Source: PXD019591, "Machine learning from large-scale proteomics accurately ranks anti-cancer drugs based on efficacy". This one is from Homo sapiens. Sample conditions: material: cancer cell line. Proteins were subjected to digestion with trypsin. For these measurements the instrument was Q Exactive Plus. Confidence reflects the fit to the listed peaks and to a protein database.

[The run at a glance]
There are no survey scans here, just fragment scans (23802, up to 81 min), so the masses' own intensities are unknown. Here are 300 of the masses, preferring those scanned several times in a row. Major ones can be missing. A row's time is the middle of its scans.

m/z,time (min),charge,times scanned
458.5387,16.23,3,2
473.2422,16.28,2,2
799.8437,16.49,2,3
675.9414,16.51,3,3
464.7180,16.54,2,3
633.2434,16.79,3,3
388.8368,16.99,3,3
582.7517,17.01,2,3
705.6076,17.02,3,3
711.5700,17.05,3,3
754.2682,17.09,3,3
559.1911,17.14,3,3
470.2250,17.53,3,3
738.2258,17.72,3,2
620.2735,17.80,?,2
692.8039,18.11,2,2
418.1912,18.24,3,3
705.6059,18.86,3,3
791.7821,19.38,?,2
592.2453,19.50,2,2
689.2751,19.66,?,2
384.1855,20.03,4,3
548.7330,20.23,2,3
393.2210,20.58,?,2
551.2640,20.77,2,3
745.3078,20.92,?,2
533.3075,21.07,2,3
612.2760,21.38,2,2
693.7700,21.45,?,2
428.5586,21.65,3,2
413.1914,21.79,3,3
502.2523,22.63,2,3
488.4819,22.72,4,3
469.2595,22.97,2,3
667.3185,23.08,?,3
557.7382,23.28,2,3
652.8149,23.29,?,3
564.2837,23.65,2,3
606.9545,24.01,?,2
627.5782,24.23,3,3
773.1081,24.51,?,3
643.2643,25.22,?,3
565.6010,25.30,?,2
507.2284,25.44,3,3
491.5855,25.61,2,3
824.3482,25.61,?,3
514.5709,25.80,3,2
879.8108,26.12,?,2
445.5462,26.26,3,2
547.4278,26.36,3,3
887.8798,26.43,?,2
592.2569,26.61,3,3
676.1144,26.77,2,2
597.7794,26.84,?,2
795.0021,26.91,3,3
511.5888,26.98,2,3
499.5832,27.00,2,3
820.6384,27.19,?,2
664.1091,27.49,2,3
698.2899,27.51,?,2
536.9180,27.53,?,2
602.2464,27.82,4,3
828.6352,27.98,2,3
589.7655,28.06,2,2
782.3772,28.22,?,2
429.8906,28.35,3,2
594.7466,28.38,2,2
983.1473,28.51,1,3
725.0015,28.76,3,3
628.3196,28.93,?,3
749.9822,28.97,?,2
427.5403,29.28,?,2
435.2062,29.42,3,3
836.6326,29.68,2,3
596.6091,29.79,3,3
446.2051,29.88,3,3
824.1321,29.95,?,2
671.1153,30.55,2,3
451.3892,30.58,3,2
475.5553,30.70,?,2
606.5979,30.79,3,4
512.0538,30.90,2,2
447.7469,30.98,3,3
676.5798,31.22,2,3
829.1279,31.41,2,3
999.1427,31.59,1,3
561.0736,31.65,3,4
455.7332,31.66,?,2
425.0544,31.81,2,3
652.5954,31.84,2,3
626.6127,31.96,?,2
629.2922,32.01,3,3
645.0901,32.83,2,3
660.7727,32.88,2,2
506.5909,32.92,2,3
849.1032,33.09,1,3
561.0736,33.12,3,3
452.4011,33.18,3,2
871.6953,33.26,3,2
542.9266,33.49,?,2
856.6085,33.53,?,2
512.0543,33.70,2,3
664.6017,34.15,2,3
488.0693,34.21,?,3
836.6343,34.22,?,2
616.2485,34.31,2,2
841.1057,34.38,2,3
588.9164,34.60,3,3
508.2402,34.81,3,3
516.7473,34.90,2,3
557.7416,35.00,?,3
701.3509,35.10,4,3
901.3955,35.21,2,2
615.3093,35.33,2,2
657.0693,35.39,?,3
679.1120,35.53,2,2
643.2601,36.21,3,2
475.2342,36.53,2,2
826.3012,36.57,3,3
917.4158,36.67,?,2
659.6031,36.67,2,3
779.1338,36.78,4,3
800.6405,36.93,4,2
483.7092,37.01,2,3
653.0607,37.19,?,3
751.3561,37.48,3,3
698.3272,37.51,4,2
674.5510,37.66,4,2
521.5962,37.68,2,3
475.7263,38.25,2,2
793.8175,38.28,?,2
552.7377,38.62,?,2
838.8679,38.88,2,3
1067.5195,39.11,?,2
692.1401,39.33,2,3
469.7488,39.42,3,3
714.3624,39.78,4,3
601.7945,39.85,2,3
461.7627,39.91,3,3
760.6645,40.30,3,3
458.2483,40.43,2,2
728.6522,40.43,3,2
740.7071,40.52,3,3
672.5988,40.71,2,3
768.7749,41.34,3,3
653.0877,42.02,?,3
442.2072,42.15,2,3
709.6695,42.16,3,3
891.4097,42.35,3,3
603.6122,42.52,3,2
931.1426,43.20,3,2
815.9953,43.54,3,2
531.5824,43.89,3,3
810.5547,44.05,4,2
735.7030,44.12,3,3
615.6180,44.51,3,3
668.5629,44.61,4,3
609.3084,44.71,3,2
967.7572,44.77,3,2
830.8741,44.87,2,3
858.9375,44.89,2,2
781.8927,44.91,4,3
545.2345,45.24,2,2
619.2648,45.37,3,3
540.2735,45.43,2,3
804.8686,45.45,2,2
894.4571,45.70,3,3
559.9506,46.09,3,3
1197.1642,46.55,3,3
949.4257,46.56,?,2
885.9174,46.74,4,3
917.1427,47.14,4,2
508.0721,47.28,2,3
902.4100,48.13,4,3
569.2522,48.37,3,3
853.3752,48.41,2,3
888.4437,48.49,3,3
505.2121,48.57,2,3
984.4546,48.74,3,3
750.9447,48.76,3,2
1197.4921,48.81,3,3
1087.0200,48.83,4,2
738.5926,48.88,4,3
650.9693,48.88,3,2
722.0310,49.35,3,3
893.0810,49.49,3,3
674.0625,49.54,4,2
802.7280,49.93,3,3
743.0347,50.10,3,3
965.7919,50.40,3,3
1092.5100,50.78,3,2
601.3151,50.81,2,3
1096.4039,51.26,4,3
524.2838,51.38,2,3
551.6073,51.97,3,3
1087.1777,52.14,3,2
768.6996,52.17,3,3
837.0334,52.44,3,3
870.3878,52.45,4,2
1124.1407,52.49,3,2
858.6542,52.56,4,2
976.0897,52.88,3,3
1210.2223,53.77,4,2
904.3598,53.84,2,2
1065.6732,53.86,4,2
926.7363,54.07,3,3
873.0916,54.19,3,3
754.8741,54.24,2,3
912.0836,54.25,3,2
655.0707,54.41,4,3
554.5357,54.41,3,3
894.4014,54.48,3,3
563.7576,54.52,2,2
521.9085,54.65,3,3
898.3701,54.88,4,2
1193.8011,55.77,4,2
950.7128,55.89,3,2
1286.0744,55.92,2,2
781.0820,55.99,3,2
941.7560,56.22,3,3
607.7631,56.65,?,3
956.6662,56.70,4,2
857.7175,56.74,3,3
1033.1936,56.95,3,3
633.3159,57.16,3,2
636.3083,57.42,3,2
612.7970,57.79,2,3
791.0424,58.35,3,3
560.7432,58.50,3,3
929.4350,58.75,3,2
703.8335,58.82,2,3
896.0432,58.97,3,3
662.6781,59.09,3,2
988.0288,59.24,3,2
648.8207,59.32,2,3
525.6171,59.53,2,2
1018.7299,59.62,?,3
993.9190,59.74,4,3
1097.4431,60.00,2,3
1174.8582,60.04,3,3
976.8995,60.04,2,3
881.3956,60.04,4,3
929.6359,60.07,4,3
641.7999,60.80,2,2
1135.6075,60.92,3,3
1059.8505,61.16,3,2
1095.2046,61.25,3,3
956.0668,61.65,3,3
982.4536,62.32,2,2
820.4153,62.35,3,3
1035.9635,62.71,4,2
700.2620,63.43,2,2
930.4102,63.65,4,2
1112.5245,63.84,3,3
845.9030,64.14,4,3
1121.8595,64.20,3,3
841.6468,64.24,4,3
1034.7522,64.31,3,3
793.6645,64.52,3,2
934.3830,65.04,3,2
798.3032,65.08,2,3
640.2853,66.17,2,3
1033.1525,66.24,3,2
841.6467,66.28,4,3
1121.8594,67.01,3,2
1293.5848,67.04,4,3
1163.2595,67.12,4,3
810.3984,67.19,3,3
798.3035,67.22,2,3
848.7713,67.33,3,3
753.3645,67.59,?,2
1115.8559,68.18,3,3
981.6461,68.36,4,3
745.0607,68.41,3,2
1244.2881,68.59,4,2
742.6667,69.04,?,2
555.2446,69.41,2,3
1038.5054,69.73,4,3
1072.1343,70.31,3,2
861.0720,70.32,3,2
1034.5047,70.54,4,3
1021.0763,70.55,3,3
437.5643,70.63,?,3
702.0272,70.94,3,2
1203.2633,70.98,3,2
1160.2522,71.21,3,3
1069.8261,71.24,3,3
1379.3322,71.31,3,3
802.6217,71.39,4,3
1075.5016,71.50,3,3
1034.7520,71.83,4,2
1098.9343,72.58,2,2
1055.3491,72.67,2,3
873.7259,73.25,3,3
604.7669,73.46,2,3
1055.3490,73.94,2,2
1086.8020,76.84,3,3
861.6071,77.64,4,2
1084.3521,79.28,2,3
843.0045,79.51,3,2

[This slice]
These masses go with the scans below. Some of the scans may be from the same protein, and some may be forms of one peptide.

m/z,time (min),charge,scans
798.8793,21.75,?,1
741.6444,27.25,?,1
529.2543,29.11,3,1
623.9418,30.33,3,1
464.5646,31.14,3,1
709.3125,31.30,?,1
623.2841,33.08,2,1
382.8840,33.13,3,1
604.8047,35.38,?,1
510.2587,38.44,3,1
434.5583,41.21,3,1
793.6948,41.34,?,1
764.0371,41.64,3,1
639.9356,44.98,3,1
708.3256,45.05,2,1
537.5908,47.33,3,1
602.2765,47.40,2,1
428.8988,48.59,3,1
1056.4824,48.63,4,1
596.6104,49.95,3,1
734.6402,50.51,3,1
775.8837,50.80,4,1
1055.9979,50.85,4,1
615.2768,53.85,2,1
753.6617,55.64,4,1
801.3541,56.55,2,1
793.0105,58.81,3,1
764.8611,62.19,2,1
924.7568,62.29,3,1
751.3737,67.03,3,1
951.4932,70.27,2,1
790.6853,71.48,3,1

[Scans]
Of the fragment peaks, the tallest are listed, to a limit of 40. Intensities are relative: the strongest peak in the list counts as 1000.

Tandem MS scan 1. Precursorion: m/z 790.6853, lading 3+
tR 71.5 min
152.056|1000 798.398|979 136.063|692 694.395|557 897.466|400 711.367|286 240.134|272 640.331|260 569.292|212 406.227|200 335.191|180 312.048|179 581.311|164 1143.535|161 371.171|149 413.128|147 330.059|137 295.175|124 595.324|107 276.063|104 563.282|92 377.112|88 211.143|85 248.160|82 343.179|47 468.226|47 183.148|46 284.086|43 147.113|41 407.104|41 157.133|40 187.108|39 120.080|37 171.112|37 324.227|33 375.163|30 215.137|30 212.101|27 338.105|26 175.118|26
Suggested sequence: VAS(ph)MPLISSTC(cam)DMVSAAYASTK
Reliability: 99%
Alternative assignments: nothing close
From: Perilipin-3 (PLIN3, O60664)
Assigned peaks:
798.398  y8
694.395  b7-H3PO4
897.466  y9
711.367  y7
240.134  b3-H3PO4
640.331  y6
569.292  y5
406.227  y4
335.191  y3
581.311  b6-H3PO4
1143.535  y11
371.171  b4-H3PO4
276.063  int. C(cam)D
377.112  int. TC(cam)D
211.143  int. PL
248.160  y2
468.226  b5-H3PO4
183.148  int. PL-CO
147.113  y1
407.104  int. C(cam)DM
187.108  int. VS
171.112  b2
324.227  int. PLI

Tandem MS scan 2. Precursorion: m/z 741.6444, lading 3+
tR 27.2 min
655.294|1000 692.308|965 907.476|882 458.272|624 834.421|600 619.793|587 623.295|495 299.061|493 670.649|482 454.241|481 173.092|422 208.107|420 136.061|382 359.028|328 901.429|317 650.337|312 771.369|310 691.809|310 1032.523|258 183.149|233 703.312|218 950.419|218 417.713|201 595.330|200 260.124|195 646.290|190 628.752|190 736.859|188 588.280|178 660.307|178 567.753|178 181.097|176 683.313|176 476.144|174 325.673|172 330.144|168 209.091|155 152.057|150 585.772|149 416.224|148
Suggested sequence: QPPYS(ph)PHHS(ph)PTPSPHGSPR
Reliability: 85%
Alternative assignments: nothing close
From: Nuclear factor of activated T-cells, cytoplasmic 1 (NFATC1, O95644)
Assigned peaks:
834.421  y8
208.107  b2-H2O
650.337  y6
1032.523  y10
950.419  y17-H3PO4(2+)
417.713  y8(2+)
736.859  y14-H3PO4(2+)
325.673  y6(2+)
209.091  b2-NH3
416.224  y4

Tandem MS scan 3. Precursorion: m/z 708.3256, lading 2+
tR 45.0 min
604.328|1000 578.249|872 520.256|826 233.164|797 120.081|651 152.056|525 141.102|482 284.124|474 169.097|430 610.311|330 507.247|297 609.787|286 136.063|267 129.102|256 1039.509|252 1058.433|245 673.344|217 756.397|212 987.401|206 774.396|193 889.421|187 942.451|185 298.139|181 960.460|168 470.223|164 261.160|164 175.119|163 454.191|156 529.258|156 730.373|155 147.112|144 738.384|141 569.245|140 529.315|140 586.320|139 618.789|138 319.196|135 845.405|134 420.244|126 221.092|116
Suggested sequence: LFPADTS(ph)PSTATK
Reliability: 95%
Alternative assignments: nothing close
From: Zinc finger CCHC domain-containing protein 8 (ZCCHC8, Q6NZY4)
Assigned peaks:
604.328  y6
578.249  y11(2+)
233.164  a2
120.081  imm(F)
141.102  int. PA-CO
284.124  int. PAD
169.097  int. PA
129.102  y1-H2O
1058.433  y10
673.344  y7-H3PO4
987.401  y9
774.396  y8-H3PO4
889.421  y9-H3PO4
960.460  y10-H3PO4
261.160  b2
529.258  y11-H3PO4(2+)
147.112  y1
569.245  y11-H2O(2+)
586.320  y6-H2O
319.196  y3
420.244  y4

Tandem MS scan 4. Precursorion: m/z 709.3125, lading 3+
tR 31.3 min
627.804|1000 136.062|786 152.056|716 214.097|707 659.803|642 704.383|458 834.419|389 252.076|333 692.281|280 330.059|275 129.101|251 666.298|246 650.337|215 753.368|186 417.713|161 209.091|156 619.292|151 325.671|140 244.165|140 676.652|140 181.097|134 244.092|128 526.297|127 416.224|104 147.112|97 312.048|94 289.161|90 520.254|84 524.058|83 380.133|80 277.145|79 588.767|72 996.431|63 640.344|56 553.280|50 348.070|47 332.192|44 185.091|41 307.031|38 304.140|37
Suggested sequence: (pyro)-QPPYSPHHS(ph)PTPSPHGSPR
Reliability: 35%
Alternative assignments: (pyro)-QPPYS(ph)PHHSPTPSPHGSPR - 35%; (pyro)-QPPYSPHHSPT(ph)PSPHGSPR - 15%
The fragments leave the site open.
From: Nuclear factor of activated T-cells, cytoplasmic 1 (NFATC1, O95644)
Assigned peaks, taking the likeliest candidate:
834.419  y8
650.337  y6
417.713  y8(2+)
209.091  b2
325.671  y6(2+)
676.652  p-H3PO4(3+)
181.097  a2
416.224  y4
277.145  y5(2+)
996.431  b9-H3PO4
553.280  y5

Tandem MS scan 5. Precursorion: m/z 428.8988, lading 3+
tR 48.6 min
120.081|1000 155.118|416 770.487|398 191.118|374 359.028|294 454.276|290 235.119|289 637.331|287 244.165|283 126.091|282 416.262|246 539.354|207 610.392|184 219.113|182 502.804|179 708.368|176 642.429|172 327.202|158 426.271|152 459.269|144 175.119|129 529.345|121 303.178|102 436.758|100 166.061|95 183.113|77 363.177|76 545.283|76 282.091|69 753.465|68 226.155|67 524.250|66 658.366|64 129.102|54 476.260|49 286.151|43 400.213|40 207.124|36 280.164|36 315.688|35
Suggested sequence: S(ph)LPHQLLLQR
Reliability: 99%
Alternative assignments: nothing close
From: SH3 and multiple ankyrin repeat domains protein 3 (SHANK3, Q9BYB0)
Assigned peaks:
770.487  y6
454.276  y7(2+)
416.262  y3
502.804  y8(2+)
642.429  y5
175.119  y1
529.345  y4
303.178  y2
183.113  b2-H3PO4
363.177  int. PHQ
545.283  b5-H3PO4
753.465  y6-NH3
658.366  b6-H3PO4
476.260  int. LPHQ
286.151  y2-NH3
280.164  b3-H3PO4

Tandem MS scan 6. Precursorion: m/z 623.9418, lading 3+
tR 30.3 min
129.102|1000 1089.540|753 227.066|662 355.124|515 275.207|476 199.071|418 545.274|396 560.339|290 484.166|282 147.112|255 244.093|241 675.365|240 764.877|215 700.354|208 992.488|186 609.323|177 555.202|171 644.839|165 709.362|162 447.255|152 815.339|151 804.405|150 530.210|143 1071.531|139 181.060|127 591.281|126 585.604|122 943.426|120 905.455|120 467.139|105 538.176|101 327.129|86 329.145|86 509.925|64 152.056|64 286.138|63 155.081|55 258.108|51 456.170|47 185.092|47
Suggested sequence: (ac)-S(ph)DQEAKPSTEDLGDKK
Reliability: 99%
Alternative assignments: nothing close
From: Small ubiquitin-related modifier 1 (SUMO1, P63165)
Assigned peaks:
129.102  y1-H2O
1089.540  y10
227.066  b2-H3PO4
355.124  b3-H3PO4
275.207  y2
545.274  y10(2+)
560.339  y5
484.166  b4-H3PO4
147.112  y1
244.093  int. DQ
675.365  y6
764.877  y14-NH3(2+)
700.354  y13-H2O(2+)
992.488  y9
609.323  y11(2+)
555.202  b5-H3PO4
644.839  y12(2+)
709.362  y13(2+)
447.255  y4
804.405  y7
530.210  int. PSTED
1071.531  y10-H2O
591.281  p-H3PO4(3+)
905.455  y8
329.145  int. QEA
286.138  int. PST
258.108  int. QE
185.092  int. PS

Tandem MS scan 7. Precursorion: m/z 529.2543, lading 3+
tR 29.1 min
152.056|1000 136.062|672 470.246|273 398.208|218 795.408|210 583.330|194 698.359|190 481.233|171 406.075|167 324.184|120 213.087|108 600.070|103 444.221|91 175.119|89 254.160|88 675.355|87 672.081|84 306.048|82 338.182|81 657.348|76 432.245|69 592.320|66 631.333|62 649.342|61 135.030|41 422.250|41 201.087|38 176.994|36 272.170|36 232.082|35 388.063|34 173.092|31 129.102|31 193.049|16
Suggested sequence: PRPATS(ph)TPDLASHR
Reliability: 40%
Alternative assignments: PRPATST(ph)PDLASHR - 30%; PRPAT(ph)STPDLASHR - 25%
The fragments leave the site open.
From: Tyrosine-protein phosphatase non-receptor type 14 (PTPN14, Q15678)
Assigned peaks, taking the likeliest candidate:
470.246  y4
398.208  y7(2+)
795.408  y7
583.330  y5
698.359  y6
175.119  y1
254.160  b2
592.320  b6-H3PO4
422.250  b4

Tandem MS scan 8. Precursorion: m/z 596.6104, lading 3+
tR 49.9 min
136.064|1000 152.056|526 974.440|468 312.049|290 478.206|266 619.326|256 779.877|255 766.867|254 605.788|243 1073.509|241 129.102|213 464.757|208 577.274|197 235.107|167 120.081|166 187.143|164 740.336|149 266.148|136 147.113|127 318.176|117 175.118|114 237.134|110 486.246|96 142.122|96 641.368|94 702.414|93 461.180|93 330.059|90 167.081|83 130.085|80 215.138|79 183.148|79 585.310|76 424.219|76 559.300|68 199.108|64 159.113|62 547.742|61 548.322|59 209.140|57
Suggested sequence: ITS(ph)PVHVSFYVC(cam)NGK
Reliability: 95%
Alternative assignments: nothing close
From: Nuclear factor of activated T-cells, cytoplasmic 1 (NFATC1, O95644)
Assigned peaks:
974.440  y8
478.206  y4
605.788  y10(2+)
1073.509  y9
129.102  y1-H2O
577.274  y5
120.081  imm(F)
187.143  a2
740.336  y6
147.113  y1
318.176  y3
461.180  b4-H2O
130.085  y1-NH3
215.138  b2

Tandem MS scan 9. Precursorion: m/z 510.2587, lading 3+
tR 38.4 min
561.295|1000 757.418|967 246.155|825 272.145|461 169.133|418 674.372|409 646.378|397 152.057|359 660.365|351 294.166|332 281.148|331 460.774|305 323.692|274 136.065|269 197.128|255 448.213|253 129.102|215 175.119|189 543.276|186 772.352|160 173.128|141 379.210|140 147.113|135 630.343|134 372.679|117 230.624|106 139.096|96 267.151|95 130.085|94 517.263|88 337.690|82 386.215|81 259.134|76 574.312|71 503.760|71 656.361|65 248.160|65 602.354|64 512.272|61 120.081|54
Suggested sequence: RHPS(ph)TLPVISDAR
Reliability: 90%
Alternative assignments: RHPST(ph)LPVISDAR - 10%
The fragments leave the site open.
From: Actin-binding protein WASF1 (WASF1, Q92558)
Assigned peaks, taking the likeliest candidate:
561.295  y5
757.418  y7
246.155  y2
272.145  y5-H2O(2+)
169.133  int. PV-CO
674.372  b6-H3PO4
660.365  y6
294.166  b2
281.148  b5-H3PO4(2+)
197.128  int. PV
448.213  y4
175.119  y1
772.352  b6
379.210  y7(2+)
230.624  b4-H3PO4(2+)
337.690  b6-H3PO4(2+)
386.215  b7-H3PO4(2+)
512.272  int. PVISD

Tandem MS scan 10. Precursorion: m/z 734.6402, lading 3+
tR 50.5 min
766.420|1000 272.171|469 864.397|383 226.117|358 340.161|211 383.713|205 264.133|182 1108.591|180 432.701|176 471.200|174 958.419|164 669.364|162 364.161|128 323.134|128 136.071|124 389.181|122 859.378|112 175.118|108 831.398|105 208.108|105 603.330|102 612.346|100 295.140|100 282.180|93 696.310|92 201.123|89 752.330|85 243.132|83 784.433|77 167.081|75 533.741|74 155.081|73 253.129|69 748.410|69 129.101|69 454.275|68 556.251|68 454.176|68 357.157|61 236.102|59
Suggested sequence: NPQMPQYSS(ph)PQPGSALS(ph)PR
Reliability: 80%
Alternative assignments: NPQMPQYS(ph)SPQPGSALS(ph)PR - 20%
The fragments leave the site open.
From: AT-rich interactive domain-containing protein 1A (ARID1A, O14497)
Assigned peaks, taking the likeliest candidate:
766.420  y8-H3PO4
272.171  y2
864.397  y8
226.117  int. PQ
340.161  b3
383.713  y8-H3PO4(2+)
432.701  y8(2+)
471.200  b4
669.364  y7-H3PO4
323.134  b3-NH3
389.181  int. PQY
859.378  b7
175.118  y1
612.346  y6-H3PO4
696.310  b6
155.081  int. PG
454.275  y4-H3PO4
454.176  b4-NH3
357.157  int. PQM

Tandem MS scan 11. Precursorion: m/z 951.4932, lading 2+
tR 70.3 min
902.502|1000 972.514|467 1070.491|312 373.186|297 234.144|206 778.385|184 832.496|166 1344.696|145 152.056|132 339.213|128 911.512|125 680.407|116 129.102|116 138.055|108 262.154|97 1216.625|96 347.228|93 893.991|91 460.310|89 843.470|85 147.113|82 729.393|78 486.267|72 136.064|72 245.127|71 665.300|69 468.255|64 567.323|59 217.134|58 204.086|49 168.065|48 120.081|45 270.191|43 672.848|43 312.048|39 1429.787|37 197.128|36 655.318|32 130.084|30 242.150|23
Suggested sequence: RLS(ph)EVIYEPFQLLSK
Reliability: 99%
Alternative assignments: nothing close
From: Testis-expressed protein 2 (TEX2, Q8IWB9)
Assigned peaks:
902.502  p-H3PO4(2+)
972.514  b8-H3PO4
1070.491  b8
373.186  int. PFQ
234.144  y2
778.385  b6
832.496  y7
1344.696  b11-H3PO4
339.213  b3-H3PO4
680.407  b6-H3PO4
129.102  y1-H2O
1216.625  b10-H3PO4
347.228  y3
460.310  y4
843.470  b7-H3PO4
147.113  y1
729.393  b12-H3PO4(2+)
486.267  int. PFQL
245.127  int. PF
665.300  b5
468.255  b4-H3PO4
567.323  b5-H3PO4
217.134  int. PF-CO
120.081  imm(F)
270.191  b2
672.848  b11-H3PO4(2+)
130.084  y1-NH3
242.150  int. QL

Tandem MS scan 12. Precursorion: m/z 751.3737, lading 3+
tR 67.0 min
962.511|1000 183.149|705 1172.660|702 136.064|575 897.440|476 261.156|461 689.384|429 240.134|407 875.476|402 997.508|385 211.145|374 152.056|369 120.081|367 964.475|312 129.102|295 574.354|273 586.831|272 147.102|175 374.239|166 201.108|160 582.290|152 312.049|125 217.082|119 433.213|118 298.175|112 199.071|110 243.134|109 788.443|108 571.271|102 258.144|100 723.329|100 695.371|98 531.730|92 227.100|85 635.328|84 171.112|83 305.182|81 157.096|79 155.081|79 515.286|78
Suggested sequence: VAS(ph)PGSTIDTAPLSSVDSLINK
Reliability: 50%
Alternative assignments: VASPGS(ph)TIDTAPLSSVDSLINK - 25%; VASPGST(ph)IDTAPLSSVDSLINK - 15%; VASPGSTIDT(ph)APLSSVDSLINK - 10%
The fragments leave the site open.
From: Cingulin (CGN, Q9P2M7)
Assigned peaks, taking the likeliest candidate:
962.511  y9
183.149  int. PL-CO
1172.660  y11
261.156  y2
689.384  y6
240.134  b3-H3PO4
875.476  y8
211.145  int. PL
129.102  y1-H2O
574.354  y5
586.831  y11(2+)
374.239  y3
582.290  b7-H3PO4
217.082  int. DT
298.175  int. PLS
199.071  int. DT-H2O
788.443  y7
571.271  int. PGSTID
695.371  b8-H3PO4
171.112  b2
155.081  int. PG

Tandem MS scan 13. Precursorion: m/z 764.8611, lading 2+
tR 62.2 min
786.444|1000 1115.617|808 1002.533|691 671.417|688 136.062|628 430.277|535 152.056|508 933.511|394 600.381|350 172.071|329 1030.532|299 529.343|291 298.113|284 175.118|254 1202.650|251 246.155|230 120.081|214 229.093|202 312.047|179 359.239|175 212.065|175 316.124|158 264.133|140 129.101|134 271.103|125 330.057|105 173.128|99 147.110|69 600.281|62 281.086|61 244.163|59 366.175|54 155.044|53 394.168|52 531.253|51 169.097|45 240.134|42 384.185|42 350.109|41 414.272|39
Suggested sequence: NGGSLS(ph)FDAAVALAR
Reliability: 99%
Alternative assignments: nothing close
From: Rho GTPase-activating protein 30 (ARHGAP30, Q7Z6I6)
Assigned peaks:
786.444  y8
1115.617  y11-H3PO4
1002.533  y10-H3PO4
671.417  y7
430.277  y4
933.511  y9
600.381  y6
172.071  b2
529.343  y5
298.113  b4-H2O
175.118  y1
1202.650  y12-H3PO4
246.155  y2
120.081  imm(F)
229.093  b3
359.239  y3
212.065  b3-NH3
316.124  b4
281.086  int. LS(ph)
155.044  b2-NH3

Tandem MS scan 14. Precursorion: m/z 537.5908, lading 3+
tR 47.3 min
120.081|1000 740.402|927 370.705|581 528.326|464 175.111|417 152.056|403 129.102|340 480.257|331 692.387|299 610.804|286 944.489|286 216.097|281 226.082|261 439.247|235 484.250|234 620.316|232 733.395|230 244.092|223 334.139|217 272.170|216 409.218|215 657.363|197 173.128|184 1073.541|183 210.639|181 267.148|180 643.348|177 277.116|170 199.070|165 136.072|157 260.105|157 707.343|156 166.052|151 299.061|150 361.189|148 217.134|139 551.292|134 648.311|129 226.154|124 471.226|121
Suggested sequence: NEFFEGFPDKQPR
Reliability: 99%
Alternative assignments: nothing close
From: Protein S100-A4 (S100A4, P26447)
Assigned peaks:
120.081  imm(F)
740.402  y6
370.705  y6(2+)
528.326  y4
610.804  y10(2+)
944.489  y8
216.097  a2
226.082  b2-H2O
244.092  b2
334.139  int. FEG
272.170  y2
1073.541  y9
643.348  y5
277.116  int. EF

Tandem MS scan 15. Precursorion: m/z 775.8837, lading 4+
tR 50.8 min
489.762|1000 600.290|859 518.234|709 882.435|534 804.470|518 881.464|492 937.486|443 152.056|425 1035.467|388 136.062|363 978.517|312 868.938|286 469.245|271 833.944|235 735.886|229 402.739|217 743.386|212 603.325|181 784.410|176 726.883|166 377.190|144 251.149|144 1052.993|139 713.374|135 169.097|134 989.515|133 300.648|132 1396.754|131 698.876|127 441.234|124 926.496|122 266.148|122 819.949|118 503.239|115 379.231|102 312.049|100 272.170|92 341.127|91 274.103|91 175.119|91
Suggested sequence: LSEHS(ph)GPPIVIRDSPVPC(cam)TPPALPPC(cam)AR
Reliability: 35%
Alternative assignments: LS(ph)EHSGPPIVIRDSPVPC(cam)TPPALPPC(cam)AR - 30%; LSEHSGPPIVIRDS(ph)PVPC(cam)TPPALPPC(cam)AR - 25%
The fragments leave the site open.
From: Uncharacterized protein C15orf39 (C15orf39, Q6ZRI6)
Assigned peaks, taking the likeliest candidate:
489.762  y9(2+)
600.290  y5
881.464  y8
978.517  y9
833.944  b16-H3PO4(2+)
735.886  b14-H3PO4(2+)
784.410  y7
1052.993  b19-H2O(2+)
713.374  y6
300.648  y5(2+)
441.234  y8(2+)
266.148  int. PPA
503.239  y4
379.231  int. PPAL
175.119  y1

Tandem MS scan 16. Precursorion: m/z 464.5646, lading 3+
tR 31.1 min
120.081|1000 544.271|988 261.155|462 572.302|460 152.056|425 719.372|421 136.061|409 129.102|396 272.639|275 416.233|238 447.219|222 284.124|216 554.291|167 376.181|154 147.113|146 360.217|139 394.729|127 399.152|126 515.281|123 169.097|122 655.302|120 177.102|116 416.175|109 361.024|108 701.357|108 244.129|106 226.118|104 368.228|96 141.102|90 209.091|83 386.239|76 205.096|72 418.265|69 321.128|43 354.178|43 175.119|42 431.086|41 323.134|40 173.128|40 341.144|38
Suggested sequence: KGTVEGFEPADNK
Reliability: 99%
Alternative assignments: nothing close
From: Signal recognition particle 14 kDa protein (SRP14, P37108)
Assigned peaks:
120.081  imm(F)
544.271  y5
261.155  y2
572.302  b6
719.372  b7
129.102  y1-H2O
272.639  y5(2+)
447.219  y4
284.124  int. PAD
554.291  b6-H2O
376.181  y3
147.113  y1
515.281  b5
169.097  b2-NH3
655.302  y6-H2O
177.102  int. GF-CO
701.357  b7-H2O
244.129  y2-NH3
368.228  b4-H2O
386.239  b4
205.096  int. GF

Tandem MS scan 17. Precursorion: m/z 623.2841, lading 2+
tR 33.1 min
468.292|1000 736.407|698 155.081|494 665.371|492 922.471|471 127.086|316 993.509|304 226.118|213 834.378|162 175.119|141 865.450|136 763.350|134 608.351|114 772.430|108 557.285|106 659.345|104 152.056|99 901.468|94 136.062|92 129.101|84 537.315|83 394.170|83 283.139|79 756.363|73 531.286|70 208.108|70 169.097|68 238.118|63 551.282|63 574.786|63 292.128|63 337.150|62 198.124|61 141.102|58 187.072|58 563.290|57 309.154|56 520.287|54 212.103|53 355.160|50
Suggested sequence: GPAGEAGAS(ph)PPVR
Reliability: 99%
Alternative assignments: nothing close
From: Beta-2-syntrophin (SNTB2, Q13425)
Assigned peaks:
468.292  y4
736.407  y8-H3PO4
155.081  b2
665.371  y7-H3PO4
922.471  y10-H3PO4
127.086  a2
993.509  y11-H3PO4
226.118  b3
834.378  y8
175.119  y1
865.450  y9-H3PO4
763.350  y7
608.351  y6-H3PO4
537.315  y5-H3PO4
394.170  b5-H2O
283.139  b4
208.108  b3-H2O
169.097  int. PA
198.124  a3
141.102  int. PA-CO
187.072  int. GE
355.160  int. PAGE

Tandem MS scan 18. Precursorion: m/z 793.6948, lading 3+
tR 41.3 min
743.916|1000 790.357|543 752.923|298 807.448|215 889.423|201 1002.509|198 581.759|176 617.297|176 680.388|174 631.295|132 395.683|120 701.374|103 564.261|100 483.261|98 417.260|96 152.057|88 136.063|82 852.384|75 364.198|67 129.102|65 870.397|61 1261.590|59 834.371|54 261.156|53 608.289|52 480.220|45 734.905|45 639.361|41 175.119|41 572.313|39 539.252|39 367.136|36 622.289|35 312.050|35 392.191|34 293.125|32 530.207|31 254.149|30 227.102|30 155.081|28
Suggested sequence: NDHLTSTTSS(ph)PGVIVPESSENK
Reliability: 75%
Alternative assignments: NDHLTSTTS(ph)SPGVIVPESSENK - 10%
The fragments leave the site open.
From: Geminin (GMNN, O75496)
Assigned peaks, taking the likeliest candidate:
790.357  y7
889.423  y8
1002.509  y9
395.683  y7(2+)
564.261  y5
852.384  b8-H2O
129.102  y1-H2O
870.397  b8
261.156  y2
480.220  b4
367.136  b3
530.207  int. PESSE
254.149  int. PGV

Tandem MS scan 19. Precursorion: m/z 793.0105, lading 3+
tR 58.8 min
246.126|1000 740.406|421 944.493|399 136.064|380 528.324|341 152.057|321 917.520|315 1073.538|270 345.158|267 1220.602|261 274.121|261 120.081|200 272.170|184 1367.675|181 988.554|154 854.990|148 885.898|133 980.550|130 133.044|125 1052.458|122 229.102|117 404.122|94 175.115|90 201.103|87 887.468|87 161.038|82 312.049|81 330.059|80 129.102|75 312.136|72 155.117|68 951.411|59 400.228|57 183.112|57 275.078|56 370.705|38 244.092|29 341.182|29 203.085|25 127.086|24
Compared with scan 14, this peptide measures about 766.26 Da heavier. Shared peaks include scan 14's y2, y4, y6, y6(2+), y8 and y9.
Suggested sequence: C(cam)IAMMC(cam)NEFFEGFPDKQPR
Reliability: 99%
Alternative assignments: nothing close
From: Protein S100-A4 (S100A4, P26447)
Assigned peaks:
246.126  a2
740.406  y6
944.493  y8
528.324  y4
1073.538  y9
345.158  b3
1220.602  y10
274.121  b2
120.081  imm(F)
272.170  y2
1367.675  y11
885.898  y14(2+)
133.044  a1
1052.458  y17(2+)
404.122  int. C(cam)NE
887.468  y7
951.411  y15(2+)
400.228  y3
275.078  int. C(cam)N
370.705  y6(2+)
244.092  int. NE
341.182  int. PDK
203.085  int. AM

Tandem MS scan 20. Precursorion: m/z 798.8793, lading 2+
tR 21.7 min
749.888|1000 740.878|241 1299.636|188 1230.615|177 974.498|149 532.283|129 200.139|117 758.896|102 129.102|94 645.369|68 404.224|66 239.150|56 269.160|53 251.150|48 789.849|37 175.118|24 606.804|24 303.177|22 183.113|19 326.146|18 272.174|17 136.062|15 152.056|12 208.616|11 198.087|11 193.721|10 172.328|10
Suggested sequence: KAS(ph)QQSNQIQTQR
Reliability: 98%
Alternative assignments: nothing close
From: CTD small phosphatase-like protein 2 (CTDSPL2, Q05D32)
Assigned peaks:
749.888  p-H3PO4(2+)
1299.636  y11-H3PO4
1230.615  y10
974.498  y8
532.283  y4
200.139  b2
645.369  y5
404.224  y3
269.160  b3-H3PO4
175.118  y1
606.804  y10-H2O(2+)
303.177  y2
183.113  b2-NH3

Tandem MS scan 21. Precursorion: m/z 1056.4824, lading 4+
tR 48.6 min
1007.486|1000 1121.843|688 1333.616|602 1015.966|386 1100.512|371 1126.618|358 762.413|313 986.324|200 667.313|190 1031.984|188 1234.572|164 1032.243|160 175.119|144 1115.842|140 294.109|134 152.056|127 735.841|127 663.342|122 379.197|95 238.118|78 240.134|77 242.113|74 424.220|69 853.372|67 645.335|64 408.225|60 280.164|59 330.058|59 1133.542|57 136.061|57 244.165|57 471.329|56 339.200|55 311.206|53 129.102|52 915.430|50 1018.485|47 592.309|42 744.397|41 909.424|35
Suggested sequence: SGPLS(ph)PAAVPGNQM(ox)PPRPPSGQSDSIMHPSMNQSSIAQDR
Reliability: 30%
Alternative assignments: SGPLS(ph)PAAVPGNQMPPRPPSGQSDSIM(ox)HPSMNQSSIAQDR - 25%
The fragments leave the site open.
From: AT-rich interactive domain-containing protein 1A (ARID1A, O14497), if the peptide is right
Assigned peaks, taking the likeliest candidate:
1121.843  y31(3+)
1333.616  y12
762.413  b9-H3PO4
667.313  y12(2+)
1031.984  p-H3PO4(4+)
1234.572  y35(3+)
1032.243  p-H3PO4(4+) isotope
175.119  y1
735.841  y13(2+)
663.342  b8-H3PO4
240.134  int. PAA
242.113  b3
424.220  b5-H3PO4
339.200  int. PAAV
1018.485  y9
592.309  b7-H3PO4

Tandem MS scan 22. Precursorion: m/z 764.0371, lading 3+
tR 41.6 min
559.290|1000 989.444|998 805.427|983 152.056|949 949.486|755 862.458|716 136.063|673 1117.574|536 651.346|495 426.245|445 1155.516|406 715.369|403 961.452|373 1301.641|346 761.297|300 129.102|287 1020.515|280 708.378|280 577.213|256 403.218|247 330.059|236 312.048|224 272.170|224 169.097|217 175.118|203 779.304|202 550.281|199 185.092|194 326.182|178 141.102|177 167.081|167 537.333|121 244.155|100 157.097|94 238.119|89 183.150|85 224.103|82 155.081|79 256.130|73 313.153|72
Suggested sequence: SRS(ph)PSPSPLPSPASGPGPGAPGPR
Reliability: 65%
Alternative assignments: SRSPS(ph)PSPLPSPASGPGPGAPGPR - 25%
The fragments leave the site open.
From: SH3 and multiple ankyrin repeat domains protein 3 (SHANK3, Q9BYB0)
Assigned peaks, taking the likeliest candidate:
559.290  y13(2+)
989.444  b9
805.427  y9
949.486  y11
862.458  y10
1117.574  y13
651.346  y7
426.245  y4
1155.516  b11-H2O
961.452  a9
1301.641  y15
761.297  b7-H2O
1020.515  y12
708.378  y8
577.213  b5-H2O
403.218  y9(2+)
272.170  y2
169.097  int. PA
175.118  y1
779.304  b7
550.281  y13-H2O(2+)
185.092  int. PS
326.182  y7(2+)
141.102  int. PA-CO
167.081  int. PS-H2O
157.097  int. PS-CO
238.119  int. SPA-H2O
155.081  int. GP
256.130  int. SPA

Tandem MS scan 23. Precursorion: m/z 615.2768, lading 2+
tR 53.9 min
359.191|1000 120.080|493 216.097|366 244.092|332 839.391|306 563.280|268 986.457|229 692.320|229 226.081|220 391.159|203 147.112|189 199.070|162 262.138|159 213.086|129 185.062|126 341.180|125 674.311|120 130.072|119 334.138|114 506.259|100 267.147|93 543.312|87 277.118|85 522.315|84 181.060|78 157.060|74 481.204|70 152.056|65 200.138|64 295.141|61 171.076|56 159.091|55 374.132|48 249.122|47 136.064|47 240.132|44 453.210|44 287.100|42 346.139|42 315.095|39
Relative to scan 14, the neutral mass is about 381.21 Da lighter. Recurring here: that scan's b2. Moved by the same mass: scan 14's y4 to 147.112 (y1 here), y5 to 262.138 (y2 here), y6 to 359.191 (y3 here), y8 to 563.280 (y5 here), y9 to 692.320 (y6 here).
Suggested sequence: NEFFEGFPDK
Reliability: 99%
Alternative assignments: nothing close
From: Protein S100-A4 (S100A4, P26447)
Assigned peaks:
359.191  y3
120.080  imm(F)
216.097  a2
244.092  b2
839.391  y7
563.280  y5
986.457  y8
692.320  y6
226.081  b2-H2O
391.159  b3
147.112  y1
262.138  y2
213.086  int. PD
341.180  y3-H2O
674.311  y6-H2O
334.138  int. FEG
506.259  y4
267.147  int. FF-CO
277.118  int. EF
481.204  int. FFEG
295.141  int. FF
374.132  b3-NH3
249.122  int. EF-CO

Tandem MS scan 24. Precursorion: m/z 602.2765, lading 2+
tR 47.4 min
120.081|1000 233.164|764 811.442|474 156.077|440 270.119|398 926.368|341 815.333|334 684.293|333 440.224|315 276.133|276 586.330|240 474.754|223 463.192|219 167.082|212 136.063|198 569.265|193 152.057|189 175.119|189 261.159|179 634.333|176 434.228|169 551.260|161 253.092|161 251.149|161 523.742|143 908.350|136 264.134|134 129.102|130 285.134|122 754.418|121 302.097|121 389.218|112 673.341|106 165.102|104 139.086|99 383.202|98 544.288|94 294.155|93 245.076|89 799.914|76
Suggested sequence: IFQMDEGLNH
Reliability: 99%
Alternative assignments: nothing close
From: Ubiquitin carboxyl-terminal hydrolase 4 (USP4, Q13107)
Assigned peaks:
120.081  imm(F)
233.164  a2
156.077  y1
270.119  y2
926.368  y8-NH3
815.333  y7
684.293  y6
440.224  y4
276.133  y5-H2O(2+)
463.192  y8-H2O(2+)
569.265  y5
261.159  b2
551.260  y5-H2O
253.092  y2-NH3
285.134  y5(2+)
302.097  int. DEG
389.218  b3
383.202  y3
245.076  int. DE

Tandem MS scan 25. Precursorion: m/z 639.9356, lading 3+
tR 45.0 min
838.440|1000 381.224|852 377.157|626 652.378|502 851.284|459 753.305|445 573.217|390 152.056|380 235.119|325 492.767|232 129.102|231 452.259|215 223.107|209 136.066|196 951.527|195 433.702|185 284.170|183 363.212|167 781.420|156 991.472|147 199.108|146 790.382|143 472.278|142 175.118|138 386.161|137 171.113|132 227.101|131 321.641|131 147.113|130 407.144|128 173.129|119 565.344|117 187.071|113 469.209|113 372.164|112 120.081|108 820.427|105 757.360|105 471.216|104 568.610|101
Suggested sequence: T(ph)RS(ph)PS(ph)PTLGESLAPHK
Reliability: 75%
Alternative assignments: T(ph)RS(ph)PSPT(ph)LGESLAPHK - 10%
The fragments leave the site open.
From: Pleckstrin homology-like domain family B member 1 (PHLDB1, Q86UU1)
Assigned peaks, taking the likeliest candidate:
838.440  y8
381.224  y3
652.378  y6
129.102  y1-H2O
452.259  y4
951.527  y9
284.170  y2
363.212  y3-H2O
781.420  y7
147.113  y1
407.144  b3-H3PO4
565.344  y5
820.427  y8-H2O

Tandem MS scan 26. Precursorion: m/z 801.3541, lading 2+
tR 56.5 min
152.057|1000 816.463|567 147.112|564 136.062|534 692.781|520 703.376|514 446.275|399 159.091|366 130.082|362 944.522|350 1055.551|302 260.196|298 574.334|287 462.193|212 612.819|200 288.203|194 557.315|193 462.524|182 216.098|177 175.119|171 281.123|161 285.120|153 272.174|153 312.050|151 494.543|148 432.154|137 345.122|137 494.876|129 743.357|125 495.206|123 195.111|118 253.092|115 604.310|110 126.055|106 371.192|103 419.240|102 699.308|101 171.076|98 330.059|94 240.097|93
Suggested sequence: TNS(ph)M(ox)QQLEQWIK
Reliability: 95%
Alternative assignments: nothing close
From: Pleckstrin homology domain-containing family A member 5 (PLEKHA5, Q9HAU0)
Assigned peaks:
816.463  y6
147.112  y1
703.376  y5
446.275  y3
159.091  imm(W)
944.522  y7
1055.551  y8-NH3
260.196  y2
574.334  y4
216.098  b2
285.120  b3-H3PO4
432.154  b4-H3PO4
371.192  int. QLE

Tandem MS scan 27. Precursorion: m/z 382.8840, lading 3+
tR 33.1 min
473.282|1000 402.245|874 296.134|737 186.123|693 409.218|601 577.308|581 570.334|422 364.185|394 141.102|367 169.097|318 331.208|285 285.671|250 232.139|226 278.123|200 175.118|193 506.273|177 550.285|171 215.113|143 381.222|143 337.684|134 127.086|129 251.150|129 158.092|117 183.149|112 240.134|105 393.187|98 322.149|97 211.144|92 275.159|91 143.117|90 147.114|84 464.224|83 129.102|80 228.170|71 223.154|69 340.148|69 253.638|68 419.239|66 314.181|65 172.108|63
Suggested sequence: SAHLPAPAAVGR
Reliability: 99%
Alternative assignments: nothing close
From: Protein LSM14 homolog A (LSM14A, Q8ND56)
Assigned peaks:
473.282  y5
402.245  y4
296.134  b3
409.218  b4
577.308  b6
570.334  y6
141.102  int. PA-CO
169.097  int. PA
331.208  y3
285.671  y6(2+)
232.139  y2
278.123  b3-H2O
175.118  y1
506.273  b5
215.113  y2-NH3
381.222  a4
337.684  b7(2+)
251.150  int. HL
158.092  y1-NH3
183.149  int. LP-CO
240.134  int. APA
211.144  int. LP
223.154  int. HL-CO
253.638  b5(2+)
419.239  int. AHLP
314.181  y3-NH3

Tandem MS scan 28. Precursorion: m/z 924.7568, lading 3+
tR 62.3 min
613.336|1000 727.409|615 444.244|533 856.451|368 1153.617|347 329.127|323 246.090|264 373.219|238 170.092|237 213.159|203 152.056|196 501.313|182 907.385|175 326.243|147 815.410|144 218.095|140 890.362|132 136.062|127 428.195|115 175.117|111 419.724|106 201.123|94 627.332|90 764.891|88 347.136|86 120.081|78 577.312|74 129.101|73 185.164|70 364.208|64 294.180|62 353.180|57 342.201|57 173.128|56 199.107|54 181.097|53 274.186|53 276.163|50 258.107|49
Suggested sequence: NMTVEQLLTGS(ph)PTS(ph)PTVEPEKPTR
Reliability: 60%
Alternative assignments: NMTVEQLLTGSPT(ph)S(ph)PTVEPEKPTR - 10%; NMTVEQLLT(ph)GSPTS(ph)PTVEPEKPTR - 5%; NMTVEQLLTGS(ph)PT(ph)SPTVEPEKPTR - 5%
The fragments leave the site open.
From: (E3-independent) E2 ubiquitin-conjugating enzyme (UBE2O, Q9C0C9), if the peptide is right
Assigned peaks, taking the likeliest candidate:
727.409  y6
856.451  y7
1153.617  y10
329.127  b3-H2O
246.090  b2
373.219  y3
501.313  y4
218.095  a2
428.195  b4-H2O
175.117  y1
419.724  y7-H2O(2+)
201.123  int. TV
347.136  b3
577.312  y10(2+)
364.208  y6(2+)
173.128  int. TV-CO
199.107  int. PT
181.097  int. PT-H2O
276.163  y2
258.107  int. EQ

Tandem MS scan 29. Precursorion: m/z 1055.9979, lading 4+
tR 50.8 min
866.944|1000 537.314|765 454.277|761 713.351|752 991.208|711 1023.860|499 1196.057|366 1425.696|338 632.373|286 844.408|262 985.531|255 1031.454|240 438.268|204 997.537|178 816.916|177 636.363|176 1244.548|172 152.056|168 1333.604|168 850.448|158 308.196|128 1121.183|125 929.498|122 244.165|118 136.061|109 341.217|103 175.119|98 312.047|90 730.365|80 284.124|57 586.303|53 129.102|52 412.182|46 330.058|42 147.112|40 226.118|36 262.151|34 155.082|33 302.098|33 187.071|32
Suggested sequence: KNSQQDLNT(ph)PDTRPAGLEEADQPPLPGEQGINLDNSGPK
Reliability: 50%
Alternative assignments: nothing close
From: Nuclear receptor coactivator 6 (NCOA6, Q14686), if the peptide is right
Assigned peaks:
866.944  y17(2+)
713.351  y14(2+)
1196.057  b22-H3PO4(2+)
1425.696  y14
844.408  y8
308.196  int. PPL
244.165  y2
341.217  int. INL
730.365  y7
284.124  int. PGE
129.102  y1-H2O
412.182  int. ADQP
147.112  y1
226.118  b2-NH3

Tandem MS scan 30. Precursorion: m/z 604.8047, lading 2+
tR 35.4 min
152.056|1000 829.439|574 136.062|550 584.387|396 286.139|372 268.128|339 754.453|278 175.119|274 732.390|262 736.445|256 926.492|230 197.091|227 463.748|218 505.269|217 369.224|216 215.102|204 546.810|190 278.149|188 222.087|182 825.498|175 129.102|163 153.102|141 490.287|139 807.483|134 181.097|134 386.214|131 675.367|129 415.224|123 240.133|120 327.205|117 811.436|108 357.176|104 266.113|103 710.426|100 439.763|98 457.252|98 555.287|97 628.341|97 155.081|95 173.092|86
Suggested sequence: (ac)-ATAATS(ph)PALKR
Reliability: 98%
Alternative assignments: nothing close
From: Conserved oligomeric Golgi complex subunit 1 (COG1, Q8WTW3)
Assigned peaks:
584.387  y5
286.139  b3
268.128  b3-H2O
754.453  y7-H3PO4
175.119  y1
197.091  b2-H2O
215.102  b2
825.498  y8-H3PO4
327.205  y6-H3PO4(2+)
357.176  b4

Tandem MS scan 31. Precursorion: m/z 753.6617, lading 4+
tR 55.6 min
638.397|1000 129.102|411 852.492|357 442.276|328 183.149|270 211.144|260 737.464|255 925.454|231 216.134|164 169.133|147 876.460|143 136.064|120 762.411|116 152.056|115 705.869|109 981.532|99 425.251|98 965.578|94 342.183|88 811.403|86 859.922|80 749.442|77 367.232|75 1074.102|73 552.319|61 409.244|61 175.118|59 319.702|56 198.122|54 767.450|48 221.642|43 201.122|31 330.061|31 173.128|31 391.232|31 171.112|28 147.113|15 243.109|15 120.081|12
Suggested sequence: SKPIPIMPAS(ph)PQKGHAVNLLDVPVPVAR
Reliability: 90%
Alternative assignments: nothing close
From: Dynamin-1-like protein (DNM1L, O00429)
Assigned peaks:
638.397  y6
852.492  y8
442.276  y4
183.149  int. PI-CO
211.144  int. PI
737.464  y7
216.134  b2
425.251  y4-NH3
965.578  y9
342.183  int. PIM
749.442  b7-H2O
367.232  int. VPVA
1074.102  y21-H3PO4(2+)
552.319  int. PIPIM
409.244  b4-NH3
175.118  y1
319.702  y6(2+)
198.122  b2-H2O
767.450  b7
221.642  y4(2+)
171.112  int. AV

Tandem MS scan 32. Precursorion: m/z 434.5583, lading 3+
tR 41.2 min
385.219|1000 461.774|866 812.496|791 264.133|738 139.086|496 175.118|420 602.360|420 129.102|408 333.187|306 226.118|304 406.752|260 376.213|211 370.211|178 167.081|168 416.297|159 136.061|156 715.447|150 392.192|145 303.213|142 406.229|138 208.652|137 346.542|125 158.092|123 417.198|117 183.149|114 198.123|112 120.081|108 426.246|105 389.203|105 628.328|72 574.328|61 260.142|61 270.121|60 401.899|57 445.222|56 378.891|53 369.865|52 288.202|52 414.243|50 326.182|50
Suggested sequence: S(ph)PPQPLGELKR
Reliability: 99%
Alternative assignments: nothing close
From: Uncharacterized protein MISP3 (MISP3, Q96FF7)
Assigned peaks:
461.774  y8-H2O(2+)
812.496  y7
264.133  b3-H3PO4
175.118  y1
602.360  y5
226.118  int. PQ
406.752  y7(2+)
167.081  b2-H3PO4
416.297  y3
715.447  y6
392.192  b4-H3PO4
303.213  y2
208.652  y3(2+)
346.542  y9(3+)
158.092  y1-NH3
198.123  int. PQ-CO
401.899  p-H3PO4(3+)
378.891  y10(3+)

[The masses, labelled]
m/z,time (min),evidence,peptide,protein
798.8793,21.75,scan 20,KAS(ph)QQSNQIQTQR,CTDSPL2
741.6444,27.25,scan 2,QPPYS(ph)PHHS(ph)PTPSPHGSPR,NFATC1
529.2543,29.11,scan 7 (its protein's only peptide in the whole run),PRPATS(ph)TPDLASHR (site uncertain),PTPN14 (rests on one peptide)
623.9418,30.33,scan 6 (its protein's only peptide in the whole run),(ac)-S(ph)DQEAKPSTEDLGDKK,SUMO1 (rests on one peptide)
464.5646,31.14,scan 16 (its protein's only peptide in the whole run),KGTVEGFEPADNK,SRP14 (rests on one peptide)
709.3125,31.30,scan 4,(pyro)-QPPYSPHHS(ph)PTPSPHGSPR (site uncertain),NFATC1
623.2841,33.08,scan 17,GPAGEAGAS(ph)PPVR,SNTB2
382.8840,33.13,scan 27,SAHLPAPAAVGR,LSM14A
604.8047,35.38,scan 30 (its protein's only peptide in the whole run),(ac)-ATAATS(ph)PALKR,COG1 (rests on one peptide)
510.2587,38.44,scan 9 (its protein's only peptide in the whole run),RHPS(ph)TLPVISDAR (site uncertain),WASF1 (rests on one peptide)
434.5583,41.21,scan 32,S(ph)PPQPLGELKR,MISP3
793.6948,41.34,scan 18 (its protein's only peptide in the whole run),NDHLTSTTSS(ph)PGVIVPESSENK (site uncertain),GMNN (rests on one peptide)
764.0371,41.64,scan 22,SRS(ph)PSPSPLPSPASGPGPGAPGPR (site uncertain),SHANK3
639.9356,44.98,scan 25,T(ph)RS(ph)PS(ph)PTLGESLAPHK (site uncertain),PHLDB1
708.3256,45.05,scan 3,LFPADTS(ph)PSTATK,ZCCHC8
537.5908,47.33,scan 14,NEFFEGFPDKQPR,S100A4
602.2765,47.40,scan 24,IFQMDEGLNH,USP4
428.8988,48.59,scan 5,S(ph)LPHQLLLQR,SHANK3
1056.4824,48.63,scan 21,SGPLS(ph)PAAVPGNQM(ox)PPRPPSGQSDSIMHPSMNQSSIAQDR (only a guess),"ARID1A, if the peptide is right"
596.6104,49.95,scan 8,ITS(ph)PVHVSFYVC(cam)NGK,NFATC1
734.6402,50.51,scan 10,NPQMPQYSS(ph)PQPGSALS(ph)PR (site uncertain),ARID1A
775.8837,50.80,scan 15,LSEHS(ph)GPPIVIRDSPVPC(cam)TPPALPPC(cam)AR (site uncertain),C15orf39
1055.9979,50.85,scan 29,KNSQQDLNT(ph)PDTRPAGLEEADQPPLPGEQGINLDNSGPK (uncertain),"NCOA6, if the peptide is right"
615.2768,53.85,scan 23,NEFFEGFPDK,S100A4
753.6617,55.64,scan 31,SKPIPIMPAS(ph)PQKGHAVNLLDVPVPVAR,DNM1L
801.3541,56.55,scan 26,TNS(ph)M(ox)QQLEQWIK,PLEKHA5
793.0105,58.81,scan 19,C(cam)IAMMC(cam)NEFFEGFPDKQPR,S100A4
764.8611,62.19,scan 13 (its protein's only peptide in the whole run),NGGSLS(ph)FDAAVALAR,ARHGAP30 (rests on one peptide)
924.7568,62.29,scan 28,NMTVEQLLTGS(ph)PTS(ph)PTVEPEKPTR (uncertain),"UBE2O, if the peptide is right"
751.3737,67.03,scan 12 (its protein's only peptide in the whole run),VAS(ph)PGSTIDTAPLSSVDSLINK (site uncertain),CGN (rests on one peptide)
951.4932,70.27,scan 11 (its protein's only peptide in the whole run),RLS(ph)EVIYEPFQLLSK,TEX2 (rests on one peptide)
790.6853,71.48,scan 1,VAS(ph)MPLISSTC(cam)DMVSAAYASTK,PLIN3

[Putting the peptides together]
- Scans 2, 4 and 8: 2 peptides of Nuclear factor of activated T-cells, cytoplasmic 1 (NFATC1, O95644). These scans cover residues 274-292 and 668-682 of its 943 residues.
- Scans 5 and 22: 2 peptides of SH3 and multiple ankyrin repeat domains protein 3 (SHANK3, Q9BYB0). These scans cover residues 470-479 and 1709-1732 of its 1806 residues.
- Scans 14, 19 and 23: 3 peptides of Protein S100-A4 (S100A4, P26447). These scans cover residues 81-99 of its 101 residues.